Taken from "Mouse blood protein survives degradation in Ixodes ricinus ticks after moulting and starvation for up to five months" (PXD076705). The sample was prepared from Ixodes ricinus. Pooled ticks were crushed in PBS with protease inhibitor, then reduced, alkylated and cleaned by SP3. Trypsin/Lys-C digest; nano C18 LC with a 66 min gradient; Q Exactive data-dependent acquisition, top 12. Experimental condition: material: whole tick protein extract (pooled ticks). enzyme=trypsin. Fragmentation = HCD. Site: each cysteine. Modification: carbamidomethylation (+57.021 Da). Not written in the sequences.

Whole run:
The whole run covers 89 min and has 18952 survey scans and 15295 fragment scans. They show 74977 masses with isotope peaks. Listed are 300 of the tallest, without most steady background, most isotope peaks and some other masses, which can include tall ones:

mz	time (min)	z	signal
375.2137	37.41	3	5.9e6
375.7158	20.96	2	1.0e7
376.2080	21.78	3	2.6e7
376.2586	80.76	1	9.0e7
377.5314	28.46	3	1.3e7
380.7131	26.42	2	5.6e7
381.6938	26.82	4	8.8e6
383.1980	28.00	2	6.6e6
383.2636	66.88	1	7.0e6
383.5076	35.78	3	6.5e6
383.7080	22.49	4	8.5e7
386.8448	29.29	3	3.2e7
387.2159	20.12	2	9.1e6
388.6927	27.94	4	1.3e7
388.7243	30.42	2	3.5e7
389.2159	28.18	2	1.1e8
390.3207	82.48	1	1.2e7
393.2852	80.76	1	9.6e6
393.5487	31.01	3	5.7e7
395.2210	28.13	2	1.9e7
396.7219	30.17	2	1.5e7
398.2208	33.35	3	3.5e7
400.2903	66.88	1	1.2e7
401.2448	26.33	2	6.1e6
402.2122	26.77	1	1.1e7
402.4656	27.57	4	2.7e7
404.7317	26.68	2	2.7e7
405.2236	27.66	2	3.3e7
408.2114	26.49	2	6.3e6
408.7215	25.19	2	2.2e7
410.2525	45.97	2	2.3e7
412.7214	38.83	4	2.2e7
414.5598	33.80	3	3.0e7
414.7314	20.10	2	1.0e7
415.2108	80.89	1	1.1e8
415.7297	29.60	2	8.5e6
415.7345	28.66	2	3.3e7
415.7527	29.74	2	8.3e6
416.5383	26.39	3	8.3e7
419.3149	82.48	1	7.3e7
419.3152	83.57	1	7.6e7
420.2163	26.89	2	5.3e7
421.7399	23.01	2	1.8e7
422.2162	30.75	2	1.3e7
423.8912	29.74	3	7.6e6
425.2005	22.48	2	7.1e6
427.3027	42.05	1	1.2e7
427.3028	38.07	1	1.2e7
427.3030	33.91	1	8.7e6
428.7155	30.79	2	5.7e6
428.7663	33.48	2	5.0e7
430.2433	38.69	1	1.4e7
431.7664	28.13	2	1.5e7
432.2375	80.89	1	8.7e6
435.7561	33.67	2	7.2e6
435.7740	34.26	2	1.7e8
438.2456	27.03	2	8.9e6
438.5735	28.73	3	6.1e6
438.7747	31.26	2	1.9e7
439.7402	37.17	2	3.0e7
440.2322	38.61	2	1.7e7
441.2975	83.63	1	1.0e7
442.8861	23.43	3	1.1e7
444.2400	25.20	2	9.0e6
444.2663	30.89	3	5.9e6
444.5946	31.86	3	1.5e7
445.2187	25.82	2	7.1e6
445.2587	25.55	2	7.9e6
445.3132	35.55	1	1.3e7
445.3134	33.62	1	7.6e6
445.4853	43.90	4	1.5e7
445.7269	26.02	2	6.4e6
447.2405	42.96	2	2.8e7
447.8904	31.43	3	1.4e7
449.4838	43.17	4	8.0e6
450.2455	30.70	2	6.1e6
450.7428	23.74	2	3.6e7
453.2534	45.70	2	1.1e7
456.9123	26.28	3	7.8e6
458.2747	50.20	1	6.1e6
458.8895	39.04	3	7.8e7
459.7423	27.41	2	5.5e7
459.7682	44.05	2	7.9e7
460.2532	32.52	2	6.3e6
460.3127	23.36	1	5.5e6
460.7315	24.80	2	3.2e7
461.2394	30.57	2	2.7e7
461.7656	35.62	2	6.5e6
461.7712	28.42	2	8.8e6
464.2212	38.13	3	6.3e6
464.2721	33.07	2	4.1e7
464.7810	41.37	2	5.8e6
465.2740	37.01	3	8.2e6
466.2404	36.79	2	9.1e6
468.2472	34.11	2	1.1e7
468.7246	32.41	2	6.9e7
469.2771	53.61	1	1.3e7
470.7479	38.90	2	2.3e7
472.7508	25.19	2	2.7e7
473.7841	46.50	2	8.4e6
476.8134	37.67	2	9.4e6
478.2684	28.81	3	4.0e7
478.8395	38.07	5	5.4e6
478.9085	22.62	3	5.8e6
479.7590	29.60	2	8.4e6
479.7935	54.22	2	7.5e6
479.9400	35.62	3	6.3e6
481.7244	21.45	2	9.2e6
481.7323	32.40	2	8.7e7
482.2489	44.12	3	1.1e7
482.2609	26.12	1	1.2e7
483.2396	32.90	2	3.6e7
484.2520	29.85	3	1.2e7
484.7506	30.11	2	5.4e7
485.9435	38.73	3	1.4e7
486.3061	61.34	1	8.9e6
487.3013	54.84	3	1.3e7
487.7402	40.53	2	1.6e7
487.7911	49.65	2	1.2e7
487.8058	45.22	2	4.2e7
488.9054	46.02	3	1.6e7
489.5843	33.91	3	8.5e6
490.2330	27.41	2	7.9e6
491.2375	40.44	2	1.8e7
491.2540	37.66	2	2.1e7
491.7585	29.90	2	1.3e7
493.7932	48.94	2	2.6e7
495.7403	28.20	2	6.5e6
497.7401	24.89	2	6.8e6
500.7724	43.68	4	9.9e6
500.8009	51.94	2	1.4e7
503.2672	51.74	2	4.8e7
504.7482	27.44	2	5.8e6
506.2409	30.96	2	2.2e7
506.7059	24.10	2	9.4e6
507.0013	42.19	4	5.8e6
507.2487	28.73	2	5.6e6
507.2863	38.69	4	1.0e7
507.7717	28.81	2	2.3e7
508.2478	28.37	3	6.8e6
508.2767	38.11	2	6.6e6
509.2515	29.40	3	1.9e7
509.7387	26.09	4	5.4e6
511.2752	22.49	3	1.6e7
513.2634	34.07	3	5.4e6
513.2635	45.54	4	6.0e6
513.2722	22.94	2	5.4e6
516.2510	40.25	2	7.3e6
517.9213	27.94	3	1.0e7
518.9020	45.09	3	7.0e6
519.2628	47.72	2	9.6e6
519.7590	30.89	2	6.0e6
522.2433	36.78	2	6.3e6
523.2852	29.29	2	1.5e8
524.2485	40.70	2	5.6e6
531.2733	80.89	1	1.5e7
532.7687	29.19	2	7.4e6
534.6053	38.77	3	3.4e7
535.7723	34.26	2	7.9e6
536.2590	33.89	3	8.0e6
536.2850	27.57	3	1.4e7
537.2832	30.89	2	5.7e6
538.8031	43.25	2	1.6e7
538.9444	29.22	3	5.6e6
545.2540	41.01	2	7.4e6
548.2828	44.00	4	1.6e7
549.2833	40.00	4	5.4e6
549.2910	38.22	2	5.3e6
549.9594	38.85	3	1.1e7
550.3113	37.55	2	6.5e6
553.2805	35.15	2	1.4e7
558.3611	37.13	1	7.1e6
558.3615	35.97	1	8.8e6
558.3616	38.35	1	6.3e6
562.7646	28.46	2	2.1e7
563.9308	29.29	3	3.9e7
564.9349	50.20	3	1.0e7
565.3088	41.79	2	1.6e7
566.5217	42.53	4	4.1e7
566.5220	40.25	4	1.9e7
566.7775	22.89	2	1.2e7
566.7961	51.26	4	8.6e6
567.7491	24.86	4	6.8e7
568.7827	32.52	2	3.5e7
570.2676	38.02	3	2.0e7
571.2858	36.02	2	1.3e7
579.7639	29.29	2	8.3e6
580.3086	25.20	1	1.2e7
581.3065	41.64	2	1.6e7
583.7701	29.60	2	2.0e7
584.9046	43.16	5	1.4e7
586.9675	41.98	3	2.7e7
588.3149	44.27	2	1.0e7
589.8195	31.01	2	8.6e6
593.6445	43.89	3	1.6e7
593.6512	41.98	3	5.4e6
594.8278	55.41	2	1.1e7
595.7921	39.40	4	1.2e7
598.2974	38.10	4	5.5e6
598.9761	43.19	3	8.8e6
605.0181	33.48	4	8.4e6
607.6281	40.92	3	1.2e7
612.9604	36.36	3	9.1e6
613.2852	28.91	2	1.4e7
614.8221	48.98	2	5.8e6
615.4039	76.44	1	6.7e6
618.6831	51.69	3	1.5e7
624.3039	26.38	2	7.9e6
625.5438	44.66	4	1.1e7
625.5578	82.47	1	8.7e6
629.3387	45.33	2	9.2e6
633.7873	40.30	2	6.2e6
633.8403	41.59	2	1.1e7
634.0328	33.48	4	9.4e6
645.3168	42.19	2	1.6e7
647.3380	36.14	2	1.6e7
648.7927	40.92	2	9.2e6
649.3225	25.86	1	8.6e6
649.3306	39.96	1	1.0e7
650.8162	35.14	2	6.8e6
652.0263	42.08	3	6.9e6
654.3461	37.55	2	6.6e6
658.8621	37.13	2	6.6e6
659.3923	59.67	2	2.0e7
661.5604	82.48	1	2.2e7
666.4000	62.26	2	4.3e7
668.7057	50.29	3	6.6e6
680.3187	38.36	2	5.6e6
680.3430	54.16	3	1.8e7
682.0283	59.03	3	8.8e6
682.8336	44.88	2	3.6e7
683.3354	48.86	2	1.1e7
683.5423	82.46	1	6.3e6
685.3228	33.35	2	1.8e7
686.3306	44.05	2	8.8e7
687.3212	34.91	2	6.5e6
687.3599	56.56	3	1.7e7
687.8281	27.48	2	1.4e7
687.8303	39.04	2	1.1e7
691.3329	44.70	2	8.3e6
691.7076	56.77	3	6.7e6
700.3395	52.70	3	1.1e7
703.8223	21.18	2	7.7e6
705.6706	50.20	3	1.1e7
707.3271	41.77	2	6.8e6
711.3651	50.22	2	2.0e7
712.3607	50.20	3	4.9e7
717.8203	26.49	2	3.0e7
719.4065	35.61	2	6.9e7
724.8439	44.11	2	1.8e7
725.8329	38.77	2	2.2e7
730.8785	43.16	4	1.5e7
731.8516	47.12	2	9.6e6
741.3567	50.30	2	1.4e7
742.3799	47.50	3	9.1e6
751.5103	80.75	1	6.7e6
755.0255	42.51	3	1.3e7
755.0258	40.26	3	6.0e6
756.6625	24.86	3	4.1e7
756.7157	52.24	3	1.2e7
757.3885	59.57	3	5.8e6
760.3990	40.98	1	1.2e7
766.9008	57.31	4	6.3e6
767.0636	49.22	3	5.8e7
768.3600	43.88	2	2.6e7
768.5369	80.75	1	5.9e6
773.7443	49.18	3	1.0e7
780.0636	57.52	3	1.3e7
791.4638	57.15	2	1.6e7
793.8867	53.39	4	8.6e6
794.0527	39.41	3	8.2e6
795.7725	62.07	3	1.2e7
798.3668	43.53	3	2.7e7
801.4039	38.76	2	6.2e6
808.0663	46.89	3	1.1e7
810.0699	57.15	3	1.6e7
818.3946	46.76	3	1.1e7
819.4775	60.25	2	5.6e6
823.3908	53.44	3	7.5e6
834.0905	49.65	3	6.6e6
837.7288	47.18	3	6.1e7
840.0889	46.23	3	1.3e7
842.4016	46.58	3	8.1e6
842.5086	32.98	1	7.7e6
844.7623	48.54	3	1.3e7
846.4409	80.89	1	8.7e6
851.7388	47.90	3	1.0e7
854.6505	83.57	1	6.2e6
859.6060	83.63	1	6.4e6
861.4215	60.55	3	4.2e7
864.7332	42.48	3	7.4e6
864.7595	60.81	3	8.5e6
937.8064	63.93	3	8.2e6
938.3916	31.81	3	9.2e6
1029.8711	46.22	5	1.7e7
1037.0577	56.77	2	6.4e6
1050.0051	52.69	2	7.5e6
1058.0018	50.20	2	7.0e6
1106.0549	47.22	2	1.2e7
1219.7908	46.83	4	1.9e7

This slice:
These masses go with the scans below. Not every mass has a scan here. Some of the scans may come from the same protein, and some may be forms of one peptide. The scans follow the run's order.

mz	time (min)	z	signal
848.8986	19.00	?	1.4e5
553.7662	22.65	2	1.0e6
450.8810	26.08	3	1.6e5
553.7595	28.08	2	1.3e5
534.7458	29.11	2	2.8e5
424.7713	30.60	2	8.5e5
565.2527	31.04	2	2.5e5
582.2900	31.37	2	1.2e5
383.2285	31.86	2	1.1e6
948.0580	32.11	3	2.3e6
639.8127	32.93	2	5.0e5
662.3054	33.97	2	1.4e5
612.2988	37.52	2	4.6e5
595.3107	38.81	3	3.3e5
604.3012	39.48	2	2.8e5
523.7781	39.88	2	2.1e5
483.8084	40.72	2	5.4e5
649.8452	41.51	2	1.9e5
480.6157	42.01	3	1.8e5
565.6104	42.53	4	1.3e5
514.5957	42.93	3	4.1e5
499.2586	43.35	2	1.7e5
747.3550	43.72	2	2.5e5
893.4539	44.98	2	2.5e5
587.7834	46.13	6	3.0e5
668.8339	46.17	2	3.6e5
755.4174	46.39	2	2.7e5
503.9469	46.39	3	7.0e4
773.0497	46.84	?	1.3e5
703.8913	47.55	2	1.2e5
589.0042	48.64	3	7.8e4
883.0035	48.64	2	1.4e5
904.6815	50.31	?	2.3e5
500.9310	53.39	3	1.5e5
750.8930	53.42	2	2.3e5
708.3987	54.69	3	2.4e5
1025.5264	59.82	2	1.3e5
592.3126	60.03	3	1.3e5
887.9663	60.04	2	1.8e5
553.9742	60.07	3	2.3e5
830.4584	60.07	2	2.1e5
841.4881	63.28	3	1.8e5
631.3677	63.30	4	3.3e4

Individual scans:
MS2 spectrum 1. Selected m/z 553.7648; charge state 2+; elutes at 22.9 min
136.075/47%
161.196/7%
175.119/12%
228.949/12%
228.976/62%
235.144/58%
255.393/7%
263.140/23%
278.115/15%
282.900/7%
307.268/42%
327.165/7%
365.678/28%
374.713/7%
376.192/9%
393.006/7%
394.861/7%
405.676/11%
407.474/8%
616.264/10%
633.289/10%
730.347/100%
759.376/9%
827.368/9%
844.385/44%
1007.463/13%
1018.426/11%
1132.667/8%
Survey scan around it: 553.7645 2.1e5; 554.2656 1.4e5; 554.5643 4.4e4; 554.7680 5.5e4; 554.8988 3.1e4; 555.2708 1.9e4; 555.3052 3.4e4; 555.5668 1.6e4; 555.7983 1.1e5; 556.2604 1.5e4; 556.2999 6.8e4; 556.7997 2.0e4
Top candidate: VYNPQESNR [confident]
Ions assigned: 136.08 is imm Y, 175.12 is y1, 235.14 is a2, 263.14 is b2, 278.12 is YN internal, 365.68 is y6 2+, 376.19 is y3, 616.26 is y5-NH3, 633.29 is y5, 730.35 is y6, 827.37 is y7-NH3, 844.39 is y7, 1007.46 is y8

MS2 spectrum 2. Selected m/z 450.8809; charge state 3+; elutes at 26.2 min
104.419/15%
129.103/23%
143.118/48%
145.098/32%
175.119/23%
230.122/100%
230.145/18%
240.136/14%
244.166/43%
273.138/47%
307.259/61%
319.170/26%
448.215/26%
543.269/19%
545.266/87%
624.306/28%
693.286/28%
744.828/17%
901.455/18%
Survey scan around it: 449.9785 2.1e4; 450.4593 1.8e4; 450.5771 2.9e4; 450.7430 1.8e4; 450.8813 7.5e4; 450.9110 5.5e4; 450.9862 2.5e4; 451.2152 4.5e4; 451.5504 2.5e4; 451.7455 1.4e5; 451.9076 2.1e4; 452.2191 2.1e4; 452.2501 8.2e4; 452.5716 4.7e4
Top candidate: KYDDNGLPEGSR [probable]
Ions assigned: 175.12 is y1, 273.14 is y5 2+, 319.17 is y3, 448.22 is y4, 545.27 is y5, 693.29 is b6

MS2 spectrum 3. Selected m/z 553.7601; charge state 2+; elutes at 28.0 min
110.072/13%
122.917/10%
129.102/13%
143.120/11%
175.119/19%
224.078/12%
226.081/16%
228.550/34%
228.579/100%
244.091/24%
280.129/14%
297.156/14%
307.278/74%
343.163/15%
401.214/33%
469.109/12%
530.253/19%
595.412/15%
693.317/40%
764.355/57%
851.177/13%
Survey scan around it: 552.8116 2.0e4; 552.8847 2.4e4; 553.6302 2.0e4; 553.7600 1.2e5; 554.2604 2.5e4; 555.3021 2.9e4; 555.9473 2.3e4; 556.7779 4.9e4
Top candidate: ENVAYEPER [confident]
Ions assigned: 175.12 is y1, 226.08 is b2-H2O, 244.09 is b2, 343.16 is b3, 401.21 is y3, 530.25 is y4, 693.32 is y5, 764.36 is y6

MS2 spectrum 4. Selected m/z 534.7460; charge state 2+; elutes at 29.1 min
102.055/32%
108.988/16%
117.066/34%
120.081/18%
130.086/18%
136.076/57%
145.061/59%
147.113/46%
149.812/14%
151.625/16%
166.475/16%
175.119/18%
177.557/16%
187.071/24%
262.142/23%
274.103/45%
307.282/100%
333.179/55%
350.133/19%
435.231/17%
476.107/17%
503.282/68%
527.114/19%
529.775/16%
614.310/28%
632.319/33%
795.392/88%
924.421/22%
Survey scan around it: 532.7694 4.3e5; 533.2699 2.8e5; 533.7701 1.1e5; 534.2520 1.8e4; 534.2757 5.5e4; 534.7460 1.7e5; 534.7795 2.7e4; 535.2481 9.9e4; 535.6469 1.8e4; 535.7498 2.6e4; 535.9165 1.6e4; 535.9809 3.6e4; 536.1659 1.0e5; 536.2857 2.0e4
Top candidate: SGEYEGLADK [confident]
Ions assigned: 102.06 is imm E, 117.07 is a2, 130.09 is y1-NH3, 136.08 is imm Y, 145.06 is b2, 147.11 is y1, 187.07 is GE internal, 262.14 is y2, 274.10 is b3, 333.18 is y3, 350.13 is GEY internal, 503.28 is y5, 614.31 is y6-H2O, 632.32 is y6, 795.39 is y7, 924.42 is y8

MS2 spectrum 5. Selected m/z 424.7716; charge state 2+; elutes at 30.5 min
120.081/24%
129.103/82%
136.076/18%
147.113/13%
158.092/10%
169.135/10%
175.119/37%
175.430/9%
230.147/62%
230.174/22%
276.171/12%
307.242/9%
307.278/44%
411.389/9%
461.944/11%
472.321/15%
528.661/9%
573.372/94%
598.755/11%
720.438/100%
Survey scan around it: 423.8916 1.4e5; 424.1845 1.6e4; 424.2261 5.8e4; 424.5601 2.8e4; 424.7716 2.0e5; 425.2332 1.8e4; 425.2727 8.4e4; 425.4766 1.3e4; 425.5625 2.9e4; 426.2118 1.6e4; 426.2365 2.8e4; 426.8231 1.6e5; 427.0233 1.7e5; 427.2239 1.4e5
Top candidate: KFTILAR [confident]
Ions assigned: 120.08 is imm F, 158.09 is y1-NH3, 175.12 is y1, 276.17 is b2, 472.32 is y4, 573.37 is y5, 720.44 is y6

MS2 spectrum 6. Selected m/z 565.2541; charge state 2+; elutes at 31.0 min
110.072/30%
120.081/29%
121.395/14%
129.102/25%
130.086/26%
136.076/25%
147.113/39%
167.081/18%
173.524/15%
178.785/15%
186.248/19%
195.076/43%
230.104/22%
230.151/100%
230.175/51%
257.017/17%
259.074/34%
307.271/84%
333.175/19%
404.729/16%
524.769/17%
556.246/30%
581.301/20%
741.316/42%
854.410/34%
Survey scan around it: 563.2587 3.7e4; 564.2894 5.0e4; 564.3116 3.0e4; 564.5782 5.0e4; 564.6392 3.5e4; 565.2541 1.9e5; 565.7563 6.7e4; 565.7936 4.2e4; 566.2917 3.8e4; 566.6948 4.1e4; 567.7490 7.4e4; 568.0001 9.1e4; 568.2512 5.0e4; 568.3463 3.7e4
Top candidate: QM[Oxidation]LCTFGEK [confident]
Ions assigned: 120.08 is imm F, 129.10 is y1-H2O, 130.09 is y1-NH3, 147.11 is y1, 259.07 is b2-NH3, 333.18 is y3, 556.25 is precursor-H2O 2+, 581.30 is y5, 741.32 is y6, 854.41 is y7

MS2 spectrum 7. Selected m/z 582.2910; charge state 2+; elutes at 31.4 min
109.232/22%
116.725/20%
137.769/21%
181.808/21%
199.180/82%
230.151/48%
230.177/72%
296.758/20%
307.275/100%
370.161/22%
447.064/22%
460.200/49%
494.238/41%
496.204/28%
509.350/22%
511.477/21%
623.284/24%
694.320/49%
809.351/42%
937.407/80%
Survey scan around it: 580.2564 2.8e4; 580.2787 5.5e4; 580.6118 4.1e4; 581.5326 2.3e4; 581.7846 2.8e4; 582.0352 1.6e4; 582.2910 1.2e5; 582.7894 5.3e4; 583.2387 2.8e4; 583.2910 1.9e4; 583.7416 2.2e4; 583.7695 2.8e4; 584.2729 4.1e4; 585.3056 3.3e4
Top candidate: LIQDAETMSR [confident]
Ions assigned: 199.18 is a2, 460.20 is y8-H2O 2+, 494.24 is y4, 623.28 is y5, 694.32 is y6, 809.35 is y7, 937.41 is y8

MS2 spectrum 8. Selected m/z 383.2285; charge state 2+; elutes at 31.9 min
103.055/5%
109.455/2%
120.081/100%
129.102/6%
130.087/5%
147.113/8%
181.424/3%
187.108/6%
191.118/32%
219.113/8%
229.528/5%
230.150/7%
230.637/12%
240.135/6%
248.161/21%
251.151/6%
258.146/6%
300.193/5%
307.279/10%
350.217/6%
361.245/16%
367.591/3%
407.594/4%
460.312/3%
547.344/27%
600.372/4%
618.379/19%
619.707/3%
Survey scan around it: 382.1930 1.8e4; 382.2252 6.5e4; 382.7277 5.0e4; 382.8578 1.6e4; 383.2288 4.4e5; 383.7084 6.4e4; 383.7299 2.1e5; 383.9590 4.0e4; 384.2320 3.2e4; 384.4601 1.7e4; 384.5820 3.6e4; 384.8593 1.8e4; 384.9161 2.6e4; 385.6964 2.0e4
Top candidate: FASVLTK [confident]
Ions assigned: 120.08 is imm F, 129.10 is y1-H2O, 130.09 is y1-NH3, 147.11 is y1, 187.11 is SV internal, 191.12 is a2, 219.11 is b2, 230.15 is y2-H2O, 240.14 is ASV-H2O internal, 248.16 is y2, 258.15 is ASV internal, 300.19 is SVL internal, 361.25 is y3, 460.31 is y4, 547.34 is y5, 600.37 is y6-H2O, 618.38 is y6

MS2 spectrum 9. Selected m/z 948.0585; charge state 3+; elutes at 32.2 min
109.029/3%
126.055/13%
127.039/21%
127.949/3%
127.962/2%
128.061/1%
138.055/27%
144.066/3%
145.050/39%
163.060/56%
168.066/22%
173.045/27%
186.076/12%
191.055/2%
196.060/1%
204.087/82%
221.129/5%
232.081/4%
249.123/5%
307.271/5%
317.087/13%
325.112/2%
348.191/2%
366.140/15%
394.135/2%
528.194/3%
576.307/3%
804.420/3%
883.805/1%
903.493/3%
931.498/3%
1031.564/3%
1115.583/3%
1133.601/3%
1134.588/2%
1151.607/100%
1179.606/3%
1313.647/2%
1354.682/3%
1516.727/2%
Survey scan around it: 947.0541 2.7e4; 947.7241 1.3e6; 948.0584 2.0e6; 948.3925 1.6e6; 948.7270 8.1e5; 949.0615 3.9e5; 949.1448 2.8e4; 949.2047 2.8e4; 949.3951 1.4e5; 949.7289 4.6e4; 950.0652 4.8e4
Top candidate: no peptide assigned

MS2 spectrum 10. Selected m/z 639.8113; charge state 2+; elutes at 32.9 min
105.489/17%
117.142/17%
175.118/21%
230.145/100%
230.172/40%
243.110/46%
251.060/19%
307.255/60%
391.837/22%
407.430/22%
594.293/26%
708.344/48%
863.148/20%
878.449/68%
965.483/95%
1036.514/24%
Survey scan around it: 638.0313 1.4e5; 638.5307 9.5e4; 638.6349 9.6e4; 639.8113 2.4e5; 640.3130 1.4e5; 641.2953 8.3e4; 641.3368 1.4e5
Top candidate: GANASGINFGNTR [confident]
Ions assigned: 175.12 is y1, 243.11 is b3, 594.29 is y5, 708.34 is y6, 878.45 is y8, 965.48 is y9, 1036.51 is y10

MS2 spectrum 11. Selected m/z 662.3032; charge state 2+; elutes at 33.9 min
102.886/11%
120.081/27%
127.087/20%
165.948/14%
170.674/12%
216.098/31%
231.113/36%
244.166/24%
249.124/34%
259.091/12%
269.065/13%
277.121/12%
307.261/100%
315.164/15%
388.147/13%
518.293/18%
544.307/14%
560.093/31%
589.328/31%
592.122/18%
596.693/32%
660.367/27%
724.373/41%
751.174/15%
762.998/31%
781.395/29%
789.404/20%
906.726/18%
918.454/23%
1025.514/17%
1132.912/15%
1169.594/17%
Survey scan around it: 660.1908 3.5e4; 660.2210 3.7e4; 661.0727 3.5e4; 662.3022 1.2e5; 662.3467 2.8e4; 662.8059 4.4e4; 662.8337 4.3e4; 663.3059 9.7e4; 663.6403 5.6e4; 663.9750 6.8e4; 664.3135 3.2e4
Top candidate: EFEEEAASNGLK [probable]
Ions assigned: 120.08 is imm F, 249.12 is a2, 277.12 is b2, 388.15 is b3-H2O, 518.29 is y5, 589.33 is y6, 660.37 is y7, 789.40 is y8, 918.45 is y9

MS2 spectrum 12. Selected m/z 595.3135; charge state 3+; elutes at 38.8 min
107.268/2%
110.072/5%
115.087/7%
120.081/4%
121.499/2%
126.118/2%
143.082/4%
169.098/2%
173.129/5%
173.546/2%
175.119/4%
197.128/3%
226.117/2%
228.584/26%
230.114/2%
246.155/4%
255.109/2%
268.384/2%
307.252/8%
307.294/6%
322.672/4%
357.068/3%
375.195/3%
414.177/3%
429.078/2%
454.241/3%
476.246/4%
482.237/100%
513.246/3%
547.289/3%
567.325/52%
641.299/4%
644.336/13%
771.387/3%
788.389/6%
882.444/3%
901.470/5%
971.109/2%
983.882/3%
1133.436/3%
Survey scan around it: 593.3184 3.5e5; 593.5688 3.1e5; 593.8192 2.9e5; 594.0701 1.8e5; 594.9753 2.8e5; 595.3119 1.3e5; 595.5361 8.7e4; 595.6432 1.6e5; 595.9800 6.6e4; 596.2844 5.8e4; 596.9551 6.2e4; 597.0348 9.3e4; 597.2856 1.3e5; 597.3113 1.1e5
Top candidate: AAVFEHVQLGSPATEAR with an M+1 precursor [confident]
Ions assigned: 110.07 is imm H, 115.09 is a2, 120.08 is imm F, 143.08 is b2, 175.12 is y1, 230.11 is y4-NH3 2+, 246.16 is y2, 322.67 is y6 2+, 375.20 is y3, 414.18 is FEH internal, 476.25 is y4, 513.25 is VFEH internal, 547.29 is y5, 644.34 is y6, 771.39 is y14 2+, 788.39 is y8, 882.44 is b8, 901.47 is y9

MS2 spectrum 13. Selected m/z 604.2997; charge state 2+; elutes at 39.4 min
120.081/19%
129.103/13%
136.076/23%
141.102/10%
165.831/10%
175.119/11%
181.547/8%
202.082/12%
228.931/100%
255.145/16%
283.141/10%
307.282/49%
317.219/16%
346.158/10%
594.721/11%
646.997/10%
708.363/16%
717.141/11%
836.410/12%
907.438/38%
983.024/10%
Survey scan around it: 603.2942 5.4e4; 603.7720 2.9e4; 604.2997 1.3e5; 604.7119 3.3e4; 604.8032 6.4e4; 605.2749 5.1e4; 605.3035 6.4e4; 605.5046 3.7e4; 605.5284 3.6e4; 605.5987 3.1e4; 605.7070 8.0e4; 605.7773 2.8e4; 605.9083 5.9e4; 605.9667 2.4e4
Top candidate: GGSVAQDFELGK [probable]
Ions assigned: 120.08 is imm F, 129.10 is y1-H2O, 202.08 is b3, 283.14 is b4-H2O, 317.22 is y3, 708.36 is y6, 836.41 is y7, 907.44 is y8

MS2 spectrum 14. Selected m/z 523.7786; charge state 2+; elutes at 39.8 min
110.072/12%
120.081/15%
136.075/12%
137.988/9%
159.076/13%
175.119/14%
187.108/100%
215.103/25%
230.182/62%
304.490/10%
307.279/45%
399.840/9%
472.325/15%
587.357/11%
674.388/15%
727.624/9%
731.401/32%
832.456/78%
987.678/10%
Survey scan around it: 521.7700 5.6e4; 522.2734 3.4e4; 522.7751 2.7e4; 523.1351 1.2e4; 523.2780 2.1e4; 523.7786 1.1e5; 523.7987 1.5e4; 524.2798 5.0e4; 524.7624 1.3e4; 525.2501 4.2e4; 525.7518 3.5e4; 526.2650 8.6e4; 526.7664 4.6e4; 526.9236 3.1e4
Top candidate: DVTGSDLLAR [confident]
Ions assigned: 159.08 is TG internal, 175.12 is y1, 187.11 is a2, 215.10 is b2, 472.33 is y4, 587.36 is y5, 674.39 is y6, 731.40 is y7, 832.46 is y8

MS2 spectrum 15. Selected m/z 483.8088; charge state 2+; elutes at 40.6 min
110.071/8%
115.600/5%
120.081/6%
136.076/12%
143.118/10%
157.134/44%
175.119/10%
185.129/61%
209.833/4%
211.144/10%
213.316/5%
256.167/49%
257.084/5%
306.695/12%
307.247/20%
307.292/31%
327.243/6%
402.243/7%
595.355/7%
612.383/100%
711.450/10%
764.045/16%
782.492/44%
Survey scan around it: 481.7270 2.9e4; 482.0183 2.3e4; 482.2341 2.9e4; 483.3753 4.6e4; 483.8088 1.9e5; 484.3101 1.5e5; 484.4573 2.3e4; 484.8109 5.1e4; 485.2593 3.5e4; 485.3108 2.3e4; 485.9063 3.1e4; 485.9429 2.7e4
Top candidate: AIAVPLGVAR [confident]
Ions assigned: 157.13 is a2, 175.12 is y1, 185.13 is b2, 211.14 is PL internal, 256.17 is b3, 306.70 is y6 2+, 402.24 is y4, 595.36 is y6-NH3, 612.38 is y6, 711.45 is y7, 782.49 is y8

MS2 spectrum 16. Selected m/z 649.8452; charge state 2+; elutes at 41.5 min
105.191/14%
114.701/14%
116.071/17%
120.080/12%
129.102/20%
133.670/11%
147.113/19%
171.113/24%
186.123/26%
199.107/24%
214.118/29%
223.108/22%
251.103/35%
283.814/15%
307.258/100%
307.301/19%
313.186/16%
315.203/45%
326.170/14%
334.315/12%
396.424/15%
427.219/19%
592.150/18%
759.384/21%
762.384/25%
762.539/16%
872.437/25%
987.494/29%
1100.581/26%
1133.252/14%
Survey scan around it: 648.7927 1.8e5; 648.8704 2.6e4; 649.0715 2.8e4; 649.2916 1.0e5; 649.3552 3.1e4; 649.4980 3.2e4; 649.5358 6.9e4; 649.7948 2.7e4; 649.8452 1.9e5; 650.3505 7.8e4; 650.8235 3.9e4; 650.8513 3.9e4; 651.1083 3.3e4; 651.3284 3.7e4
Top candidate: TPLDISEVEPAK [confident]
Ions assigned: 129.10 is y1-H2O, 147.11 is y1, 171.11 is a2, 199.11 is b2, 315.20 is y3, 326.17 is PLD internal, 427.22 is b4, 759.38 is y7, 987.49 is y9, 1100.58 is y10

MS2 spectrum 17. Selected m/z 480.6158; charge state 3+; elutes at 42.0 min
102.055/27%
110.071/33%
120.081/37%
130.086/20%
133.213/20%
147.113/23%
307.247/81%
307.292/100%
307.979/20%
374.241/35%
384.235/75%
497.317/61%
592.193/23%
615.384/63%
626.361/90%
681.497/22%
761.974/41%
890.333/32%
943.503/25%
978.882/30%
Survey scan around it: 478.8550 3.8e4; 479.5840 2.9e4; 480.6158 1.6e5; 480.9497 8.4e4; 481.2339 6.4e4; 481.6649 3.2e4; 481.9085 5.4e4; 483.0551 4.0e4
Top candidate: RNLLEAQLQNLK [confident]
Ions assigned: 102.06 is imm E, 130.09 is y1-NH3, 147.11 is y1, 374.24 is y3, 384.24 is b3, 497.32 is b4, 615.38 is y5, 626.36 is b5, 943.50 is y8

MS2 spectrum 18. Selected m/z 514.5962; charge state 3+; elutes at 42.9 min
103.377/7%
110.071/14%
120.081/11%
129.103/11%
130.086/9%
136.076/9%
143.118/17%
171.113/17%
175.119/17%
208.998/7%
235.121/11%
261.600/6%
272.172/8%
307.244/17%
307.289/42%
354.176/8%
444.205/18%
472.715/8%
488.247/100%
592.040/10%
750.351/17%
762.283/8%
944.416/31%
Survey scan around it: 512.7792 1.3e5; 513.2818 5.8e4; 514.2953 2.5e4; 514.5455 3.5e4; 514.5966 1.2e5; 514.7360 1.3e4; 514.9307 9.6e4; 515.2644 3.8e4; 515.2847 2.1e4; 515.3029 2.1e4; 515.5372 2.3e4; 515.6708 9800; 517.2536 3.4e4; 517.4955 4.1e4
Top candidate: LGLNSIGHFDPSER [probable]
Ions assigned: 110.07 is imm H, 120.08 is imm F, 143.12 is a2, 171.11 is b2, 175.12 is y1, 444.21 is y7 2+, 472.72 is y8 2+, 488.25 is y4, 944.42 is y8

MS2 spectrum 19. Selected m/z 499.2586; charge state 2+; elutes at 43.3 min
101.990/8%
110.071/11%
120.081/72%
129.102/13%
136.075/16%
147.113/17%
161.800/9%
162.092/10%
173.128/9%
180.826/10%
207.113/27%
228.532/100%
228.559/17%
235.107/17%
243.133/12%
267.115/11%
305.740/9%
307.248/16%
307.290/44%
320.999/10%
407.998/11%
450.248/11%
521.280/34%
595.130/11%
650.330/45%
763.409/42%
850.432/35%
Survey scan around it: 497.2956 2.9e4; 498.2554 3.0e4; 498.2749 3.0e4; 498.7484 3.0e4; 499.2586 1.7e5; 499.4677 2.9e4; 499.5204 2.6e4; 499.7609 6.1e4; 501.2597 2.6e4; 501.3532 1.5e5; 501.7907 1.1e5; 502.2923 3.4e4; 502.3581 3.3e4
Top candidate: FSLEAQFR [probable]
Ions assigned: 120.08 is imm F, 207.11 is a2, 235.11 is b2, 243.13 is LE internal, 450.25 is y3, 521.28 is y4, 650.33 is y5, 763.41 is y6, 850.43 is y7

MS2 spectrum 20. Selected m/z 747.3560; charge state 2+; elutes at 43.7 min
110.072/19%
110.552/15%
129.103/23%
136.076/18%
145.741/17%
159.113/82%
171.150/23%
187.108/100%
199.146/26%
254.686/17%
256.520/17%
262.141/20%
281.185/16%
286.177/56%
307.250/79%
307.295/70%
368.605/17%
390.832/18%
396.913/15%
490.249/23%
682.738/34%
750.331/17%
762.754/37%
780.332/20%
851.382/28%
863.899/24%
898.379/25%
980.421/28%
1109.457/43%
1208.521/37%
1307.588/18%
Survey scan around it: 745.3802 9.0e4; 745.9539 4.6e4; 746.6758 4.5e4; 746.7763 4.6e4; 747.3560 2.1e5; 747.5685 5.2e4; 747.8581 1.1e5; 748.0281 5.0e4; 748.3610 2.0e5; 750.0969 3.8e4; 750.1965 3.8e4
Top candidate: SVVVEETMEDIDK [confident]
Ions assigned: 129.10 is y1-H2O, 159.11 is a2, 171.15 is VV-CO internal, 187.11 is b2, 199.15 is VV internal, 262.14 is y2, 286.18 is b3, 490.25 is y4, 750.33 is y6, 851.38 is y7, 980.42 is y8, 1109.46 is y9, 1208.52 is y10, 1307.59 is y11

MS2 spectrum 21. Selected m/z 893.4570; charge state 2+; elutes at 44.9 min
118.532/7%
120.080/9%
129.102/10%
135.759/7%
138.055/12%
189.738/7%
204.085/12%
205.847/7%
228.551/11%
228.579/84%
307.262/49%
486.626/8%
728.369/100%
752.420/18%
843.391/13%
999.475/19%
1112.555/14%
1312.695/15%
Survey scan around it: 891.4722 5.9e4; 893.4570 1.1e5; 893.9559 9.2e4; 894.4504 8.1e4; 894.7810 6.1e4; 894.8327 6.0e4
Top candidate: ETSGVSLLGVDPGPSTNR [probable]
Ions assigned: 728.37 is y7, 843.39 is y8, 999.48 is y10, 1112.56 is y11, 1312.70 is y13

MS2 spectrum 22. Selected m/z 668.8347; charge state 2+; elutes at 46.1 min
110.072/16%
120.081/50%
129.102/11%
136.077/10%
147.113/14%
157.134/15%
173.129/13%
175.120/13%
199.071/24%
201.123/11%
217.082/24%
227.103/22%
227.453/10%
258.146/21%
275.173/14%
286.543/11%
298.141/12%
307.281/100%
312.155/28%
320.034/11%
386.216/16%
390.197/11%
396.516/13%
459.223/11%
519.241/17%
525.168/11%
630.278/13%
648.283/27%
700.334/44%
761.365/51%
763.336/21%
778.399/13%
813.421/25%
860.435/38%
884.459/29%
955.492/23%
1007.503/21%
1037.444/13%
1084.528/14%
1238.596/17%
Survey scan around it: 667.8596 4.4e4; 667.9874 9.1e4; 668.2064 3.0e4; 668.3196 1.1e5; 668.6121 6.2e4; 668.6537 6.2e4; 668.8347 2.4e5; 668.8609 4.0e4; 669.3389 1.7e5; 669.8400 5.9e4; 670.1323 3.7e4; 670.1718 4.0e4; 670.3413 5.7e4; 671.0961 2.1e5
Top candidate: ESLFVLEEDQK [confident]
Ions assigned: 120.08 is imm F, 129.10 is y1-H2O, 147.11 is y1, 173.13 is SL-CO internal, 199.07 is b2-H2O, 201.12 is SL internal, 217.08 is b2, 258.15 is y2-NH3, 275.17 is y2, 312.16 is b3-H2O, 390.20 is y3, 459.22 is b4-H2O, 519.24 is y4, 630.28 is y5-H2O, 648.28 is y5, 761.37 is y6, 860.44 is y7, 1007.50 is y8

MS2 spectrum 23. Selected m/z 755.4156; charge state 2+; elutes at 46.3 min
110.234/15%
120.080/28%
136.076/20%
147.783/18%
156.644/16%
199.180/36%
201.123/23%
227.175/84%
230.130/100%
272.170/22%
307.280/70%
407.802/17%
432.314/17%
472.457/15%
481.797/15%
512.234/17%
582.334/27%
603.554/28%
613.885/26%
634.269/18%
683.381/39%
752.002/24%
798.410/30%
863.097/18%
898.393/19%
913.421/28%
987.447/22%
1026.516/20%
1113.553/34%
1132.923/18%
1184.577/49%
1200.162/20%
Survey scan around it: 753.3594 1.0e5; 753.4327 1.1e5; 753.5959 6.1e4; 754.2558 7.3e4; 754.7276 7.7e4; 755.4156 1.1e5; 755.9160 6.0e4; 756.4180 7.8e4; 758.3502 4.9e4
Top candidate: LLVASLDDTPVNPR [confident]
Ions assigned: 199.18 is a2, 227.18 is b2, 272.17 is y2, 582.33 is y5, 683.38 is y6, 798.41 is y7, 913.42 is y8, 1026.52 is y9, 1113.55 is y10, 1184.58 is y11

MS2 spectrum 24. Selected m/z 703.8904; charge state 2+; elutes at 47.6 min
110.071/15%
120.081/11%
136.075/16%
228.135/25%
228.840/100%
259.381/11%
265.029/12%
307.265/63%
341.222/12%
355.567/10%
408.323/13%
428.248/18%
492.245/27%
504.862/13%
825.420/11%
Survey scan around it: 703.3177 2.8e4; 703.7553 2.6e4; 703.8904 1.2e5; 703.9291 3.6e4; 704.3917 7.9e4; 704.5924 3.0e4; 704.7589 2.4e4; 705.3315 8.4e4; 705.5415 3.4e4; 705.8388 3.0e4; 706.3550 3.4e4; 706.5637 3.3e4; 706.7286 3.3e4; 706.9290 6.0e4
Top candidate: IGGLLQYGIPTM[Oxidation]K [probable]
Ions assigned: 136.08 is imm Y, 228.14 is b3, 341.22 is b4, 428.25 is y4-CH4SO, 492.25 is y4, 825.42 is y7

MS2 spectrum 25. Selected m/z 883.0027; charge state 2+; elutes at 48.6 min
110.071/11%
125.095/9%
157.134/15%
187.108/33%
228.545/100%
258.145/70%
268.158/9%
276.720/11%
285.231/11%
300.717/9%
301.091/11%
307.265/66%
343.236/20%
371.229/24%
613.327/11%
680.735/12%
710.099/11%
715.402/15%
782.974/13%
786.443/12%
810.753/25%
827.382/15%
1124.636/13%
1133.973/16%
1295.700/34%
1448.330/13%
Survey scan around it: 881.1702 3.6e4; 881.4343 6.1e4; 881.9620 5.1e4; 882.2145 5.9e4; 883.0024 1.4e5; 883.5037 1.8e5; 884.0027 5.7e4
Top candidate: SVAIVGGGPAGLAAAAQLNK [probable]
Ions assigned: 187.11 is b2, 258.15 is b3, 371.23 is b4, 715.40 is y7, 786.44 is y8, 1124.64 is y12, 1295.70 is y15

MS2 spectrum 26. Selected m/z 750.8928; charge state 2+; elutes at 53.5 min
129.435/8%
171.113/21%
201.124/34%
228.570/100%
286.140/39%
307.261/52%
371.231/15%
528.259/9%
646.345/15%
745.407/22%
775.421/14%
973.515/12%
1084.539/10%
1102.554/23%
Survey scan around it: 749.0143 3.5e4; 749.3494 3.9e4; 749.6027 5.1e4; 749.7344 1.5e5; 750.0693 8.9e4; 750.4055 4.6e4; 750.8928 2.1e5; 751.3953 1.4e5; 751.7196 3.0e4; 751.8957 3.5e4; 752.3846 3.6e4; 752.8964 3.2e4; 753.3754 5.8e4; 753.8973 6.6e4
Top candidate: VADIEEVVADAELK [probable]
Ions assigned: 171.11 is b2, 286.14 is b3, 371.23 is y3-H2O, 528.26 is b5, 646.35 is y6, 745.41 is y7, 973.52 is y9, 1084.54 is y10-H2O, 1102.55 is y10

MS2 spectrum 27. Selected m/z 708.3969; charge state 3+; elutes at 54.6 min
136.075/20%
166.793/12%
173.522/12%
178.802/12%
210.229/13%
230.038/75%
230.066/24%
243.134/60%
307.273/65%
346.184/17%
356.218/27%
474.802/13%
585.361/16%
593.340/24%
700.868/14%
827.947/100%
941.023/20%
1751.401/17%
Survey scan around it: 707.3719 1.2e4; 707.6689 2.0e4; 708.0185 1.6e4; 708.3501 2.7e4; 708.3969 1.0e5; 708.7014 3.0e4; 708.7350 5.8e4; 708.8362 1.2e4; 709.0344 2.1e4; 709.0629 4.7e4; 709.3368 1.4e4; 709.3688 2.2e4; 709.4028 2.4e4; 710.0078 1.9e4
Top candidate: IELLPVSADSGLVLRVDGNR [probable]
Ions assigned: 243.13 is b2, 346.18 is y3, 356.22 is b3, 593.34 is y11 2+, 827.95 is y16 2+, 941.02 is y18 2+

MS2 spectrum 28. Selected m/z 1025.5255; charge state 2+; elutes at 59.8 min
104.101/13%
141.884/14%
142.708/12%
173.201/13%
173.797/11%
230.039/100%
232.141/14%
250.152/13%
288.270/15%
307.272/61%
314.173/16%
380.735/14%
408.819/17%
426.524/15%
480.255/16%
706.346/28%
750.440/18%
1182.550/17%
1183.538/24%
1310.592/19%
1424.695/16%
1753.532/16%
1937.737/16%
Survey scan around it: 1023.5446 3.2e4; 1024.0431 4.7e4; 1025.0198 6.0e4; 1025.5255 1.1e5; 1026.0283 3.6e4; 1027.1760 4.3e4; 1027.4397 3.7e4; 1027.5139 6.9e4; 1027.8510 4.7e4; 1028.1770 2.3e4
Top candidate: EALAQLLQTNNFPEFTGR with an M+1 precursor [probable]
Ions assigned: 232.14 is y2, 314.17 is b3, 480.26 is y4, 706.35 is y6, 1182.55 is y10, 1310.59 is y11

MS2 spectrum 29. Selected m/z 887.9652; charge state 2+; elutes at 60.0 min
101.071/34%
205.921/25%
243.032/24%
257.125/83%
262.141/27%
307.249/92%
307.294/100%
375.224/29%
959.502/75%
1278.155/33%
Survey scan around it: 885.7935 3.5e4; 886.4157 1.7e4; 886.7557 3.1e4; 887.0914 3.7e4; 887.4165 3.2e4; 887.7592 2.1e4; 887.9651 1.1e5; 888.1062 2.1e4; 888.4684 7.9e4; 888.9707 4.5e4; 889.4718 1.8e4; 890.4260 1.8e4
Top candidate: GAQIFEAVGLADEVIDK [probable]
Ions assigned: 101.07 is a2, 257.13 is b3, 262.14 is y2, 375.22 is y3, 959.50 is y9

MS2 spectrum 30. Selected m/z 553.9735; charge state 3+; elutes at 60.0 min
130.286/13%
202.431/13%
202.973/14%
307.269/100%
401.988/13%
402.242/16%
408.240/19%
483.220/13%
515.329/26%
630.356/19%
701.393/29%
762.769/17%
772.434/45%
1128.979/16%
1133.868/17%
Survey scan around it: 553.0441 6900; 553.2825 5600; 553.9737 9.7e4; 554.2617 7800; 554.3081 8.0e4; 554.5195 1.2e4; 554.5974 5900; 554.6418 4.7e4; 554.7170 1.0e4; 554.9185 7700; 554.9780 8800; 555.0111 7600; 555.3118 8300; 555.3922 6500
Top candidate: LGGATFEVLAADLVQR [probable]
Ions assigned: 402.24 is y3, 515.33 is y4, 630.36 is y5, 701.39 is y6, 772.43 is y7

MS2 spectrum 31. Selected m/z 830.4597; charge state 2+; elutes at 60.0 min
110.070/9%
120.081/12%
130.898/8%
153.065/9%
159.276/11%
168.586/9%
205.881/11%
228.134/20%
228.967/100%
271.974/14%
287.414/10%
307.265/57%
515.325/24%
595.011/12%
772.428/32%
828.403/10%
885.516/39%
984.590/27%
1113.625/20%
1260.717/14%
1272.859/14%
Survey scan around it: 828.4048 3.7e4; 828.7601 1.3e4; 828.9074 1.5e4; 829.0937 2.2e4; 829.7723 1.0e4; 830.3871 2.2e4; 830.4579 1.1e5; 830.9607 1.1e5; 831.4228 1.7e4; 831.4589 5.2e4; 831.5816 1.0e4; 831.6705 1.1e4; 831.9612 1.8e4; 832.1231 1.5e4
Top candidate: LGGATFEVLAADLVQR [probable]
Ions assigned: 120.08 is imm F, 228.13 is b3, 515.33 is y4, 772.43 is y7, 885.52 is y8, 984.59 is y9, 1113.63 is y10

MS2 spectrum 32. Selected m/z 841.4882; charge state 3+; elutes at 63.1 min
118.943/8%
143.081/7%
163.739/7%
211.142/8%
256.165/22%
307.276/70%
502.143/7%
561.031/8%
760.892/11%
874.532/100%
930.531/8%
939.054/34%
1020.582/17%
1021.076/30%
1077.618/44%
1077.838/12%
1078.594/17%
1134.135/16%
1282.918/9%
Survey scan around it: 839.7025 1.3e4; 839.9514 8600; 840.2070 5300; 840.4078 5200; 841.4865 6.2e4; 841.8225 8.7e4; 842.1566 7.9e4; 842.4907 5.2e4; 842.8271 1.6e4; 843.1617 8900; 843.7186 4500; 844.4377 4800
Top candidate: AALLNYEPILLNALSLRPGTNIR [probable]
Ions assigned: 143.08 is b2, 211.14 is PI internal, 256.17 is b3, 874.53 is y16 2+, 930.53 is y17-NH3 2+, 939.05 is y17 2+, 1020.58 is y18 2+, 1021.08 is y18 2+ iso1, 1077.62 is y19 2+, 1134.14 is y20 2+

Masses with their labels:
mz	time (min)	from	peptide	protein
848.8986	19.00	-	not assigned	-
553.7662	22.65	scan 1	VYNPQESNR	Reticulocalbin-3 (A0A0K8RE91)
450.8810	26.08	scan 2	KYDDNGLPEGSR	Glutamate synthase [NADH] (A0A6B0VHZ6)
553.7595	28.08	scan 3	ENVAYEPER	Putative conserved secreted protein (A0A147BHU6)
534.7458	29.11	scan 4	SGEYEGLADK	Formimidoyltransferase-cyclodeaminase (A0A131XP82)
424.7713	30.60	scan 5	KFTILAR	Putative vitellogenin-2 (A0A0K8R2Y7)
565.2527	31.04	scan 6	QM[Oxidation]LCTFGEK	Putative myosin regulatory light chain ef-hand protein superfamily (V5HQC3)
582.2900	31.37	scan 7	LIQDAETMSR	Glutamate synthase [NADH] (A0A6B0VHZ6)
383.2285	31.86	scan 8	FASVLTK	Putative myosin regulatory light chain ef-hand protein superfamily (V5HQC3)
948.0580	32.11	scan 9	not assigned	-
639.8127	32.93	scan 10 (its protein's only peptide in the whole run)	GANASGINFGNTR	Putative muscle-specific protein (V5H7D9) (rests on one peptide)
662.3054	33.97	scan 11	EFEEEAASNGLK	Glutamate synthase [NADH] (A0A6B0VHZ6)
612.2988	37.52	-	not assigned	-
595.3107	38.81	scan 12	AAVFEHVQLGSPATEAR with an M+1 precursor	Putative biotinidase and vanin (A0A131Y3F2)
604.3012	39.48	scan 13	GGSVAQDFELGK	Glutamate synthase [NADH] (A0A6B0VHZ6)
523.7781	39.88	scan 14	DVTGSDLLAR	Glutamate synthase [NADH] (A0A6B0VHZ6)
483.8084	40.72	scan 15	AIAVPLGVAR	Formimidoyltransferase-cyclodeaminase (A0A131XP82)
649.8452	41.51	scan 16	TPLDISEVEPAK	Glutamate synthase [NADH] (A0A6B0VHZ6)
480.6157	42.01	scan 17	RNLLEAQLQNLK	Putative conserved secreted protein (A0A147BHU6)
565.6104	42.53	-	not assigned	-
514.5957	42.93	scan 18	LGLNSIGHFDPSER	Formimidoyltransferase-cyclodeaminase (A0A131XP82)
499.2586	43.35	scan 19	FSLEAQFR	Putative biotinidase and vanin (A0A131Y3F2)
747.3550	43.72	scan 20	SVVVEETMEDIDK	Reticulocalbin-3 (A0A0K8RE91)
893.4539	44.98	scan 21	ETSGVSLLGVDPGPSTNR	Formimidoyltransferase-cyclodeaminase (A0A131XP82)
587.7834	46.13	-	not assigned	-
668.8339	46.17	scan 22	ESLFVLEEDQK	Formimidoyltransferase-cyclodeaminase (A0A131XP82)
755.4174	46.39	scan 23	LLVASLDDTPVNPR	Putative biotinidase and vanin (A0A131Y3F2)
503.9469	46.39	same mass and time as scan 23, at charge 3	LLVASLDDTPVNPR	Putative biotinidase and vanin (A0A131Y3F2)
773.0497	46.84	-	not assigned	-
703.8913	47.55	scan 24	IGGLLQYGIPTM[Oxidation]K	Glutamate synthase [NADH] (A0A6B0VHZ6)
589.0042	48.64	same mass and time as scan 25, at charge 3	SVAIVGGGPAGLAAAAQLNK	Glutamate synthase [NADH] (A0A6B0VHZ6)
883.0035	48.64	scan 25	SVAIVGGGPAGLAAAAQLNK	Glutamate synthase [NADH] (A0A6B0VHZ6)
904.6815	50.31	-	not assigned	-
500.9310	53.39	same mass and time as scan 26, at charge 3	VADIEEVVADAELK	Glutamate synthase [NADH] (A0A6B0VHZ6)
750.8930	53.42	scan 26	VADIEEVVADAELK	Glutamate synthase [NADH] (A0A6B0VHZ6)
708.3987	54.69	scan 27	IELLPVSADSGLVLRVDGNR	Putative vitellogenin-2 (A0A0K8R2Y7)
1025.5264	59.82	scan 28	EALAQLLQTNNFPEFTGR with an M+1 precursor	Glutamate synthase [NADH] (A0A6B0VHZ6)
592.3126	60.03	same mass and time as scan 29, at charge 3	GAQIFEAVGLADEVIDK	Glutamate synthase [NADH] (A0A6B0VHZ6)
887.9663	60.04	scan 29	GAQIFEAVGLADEVIDK	Glutamate synthase [NADH] (A0A6B0VHZ6)
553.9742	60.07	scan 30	LGGATFEVLAADLVQR	Glutamate synthase [NADH] (A0A6B0VHZ6)
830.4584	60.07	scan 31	LGGATFEVLAADLVQR	Glutamate synthase [NADH] (A0A6B0VHZ6)
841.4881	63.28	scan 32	AALLNYEPILLNALSLRPGTNIR	Glutamate synthase [NADH] (A0A6B0VHZ6)
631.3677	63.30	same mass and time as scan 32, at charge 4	AALLNYEPILLNALSLRPGTNIR	Glutamate synthase [NADH] (A0A6B0VHZ6)

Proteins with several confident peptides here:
- Scans 1 and 20: 2 peptides of Reticulocalbin-3 (A0A0K8RE91). These scans cover residues 121-129 and 201-213 of its 327 residues.
- Scans 2, 7, 11, 13, 14, 16, 24, 25, 26, 28, 29, 30, 31 and 32: 13 peptides of Glutamate synthase [NADH] (A0A6B0VHZ6). These scans cover residues 69-78, 143-154, 785-801, 810-825, 904-915, 1247-1281, 1326-1337, 1563-1576, 1663-1680, 1730-1749, 1763-1775 and 1804-1813 of its 2085 residues.
- Scans 3 and 17: 2 peptides of Putative conserved secreted protein (A0A147BHU6). These scans cover residues 108-119 and 261-269 of its 405 residues.
- Scans 4, 15, 18, 21 and 22: 5 peptides of Formimidoyltransferase-cyclodeaminase (A0A131XP82). These scans cover residues 30-47, 144-153, 290-300, 308-321 and 447-456 of its 541 residues.
- Scans 5 and 27: 2 peptides of Putative vitellogenin-2 (A0A0K8R2Y7). These scans cover residues 48-54 and 74-93 of its 194 residues.
- Scans 6 and 8: 2 peptides of Putative myosin regulatory light chain ef-hand protein superfamily (V5HQC3). These scans cover residues 156-164 and 190-196 of its 204 residues.
- Scans 12, 19 and 23: 3 peptides of Putative biotinidase and vanin (A0A131Y3F2). These scans cover residues 23-39, 281-294 and 398-405 of its 466 residues.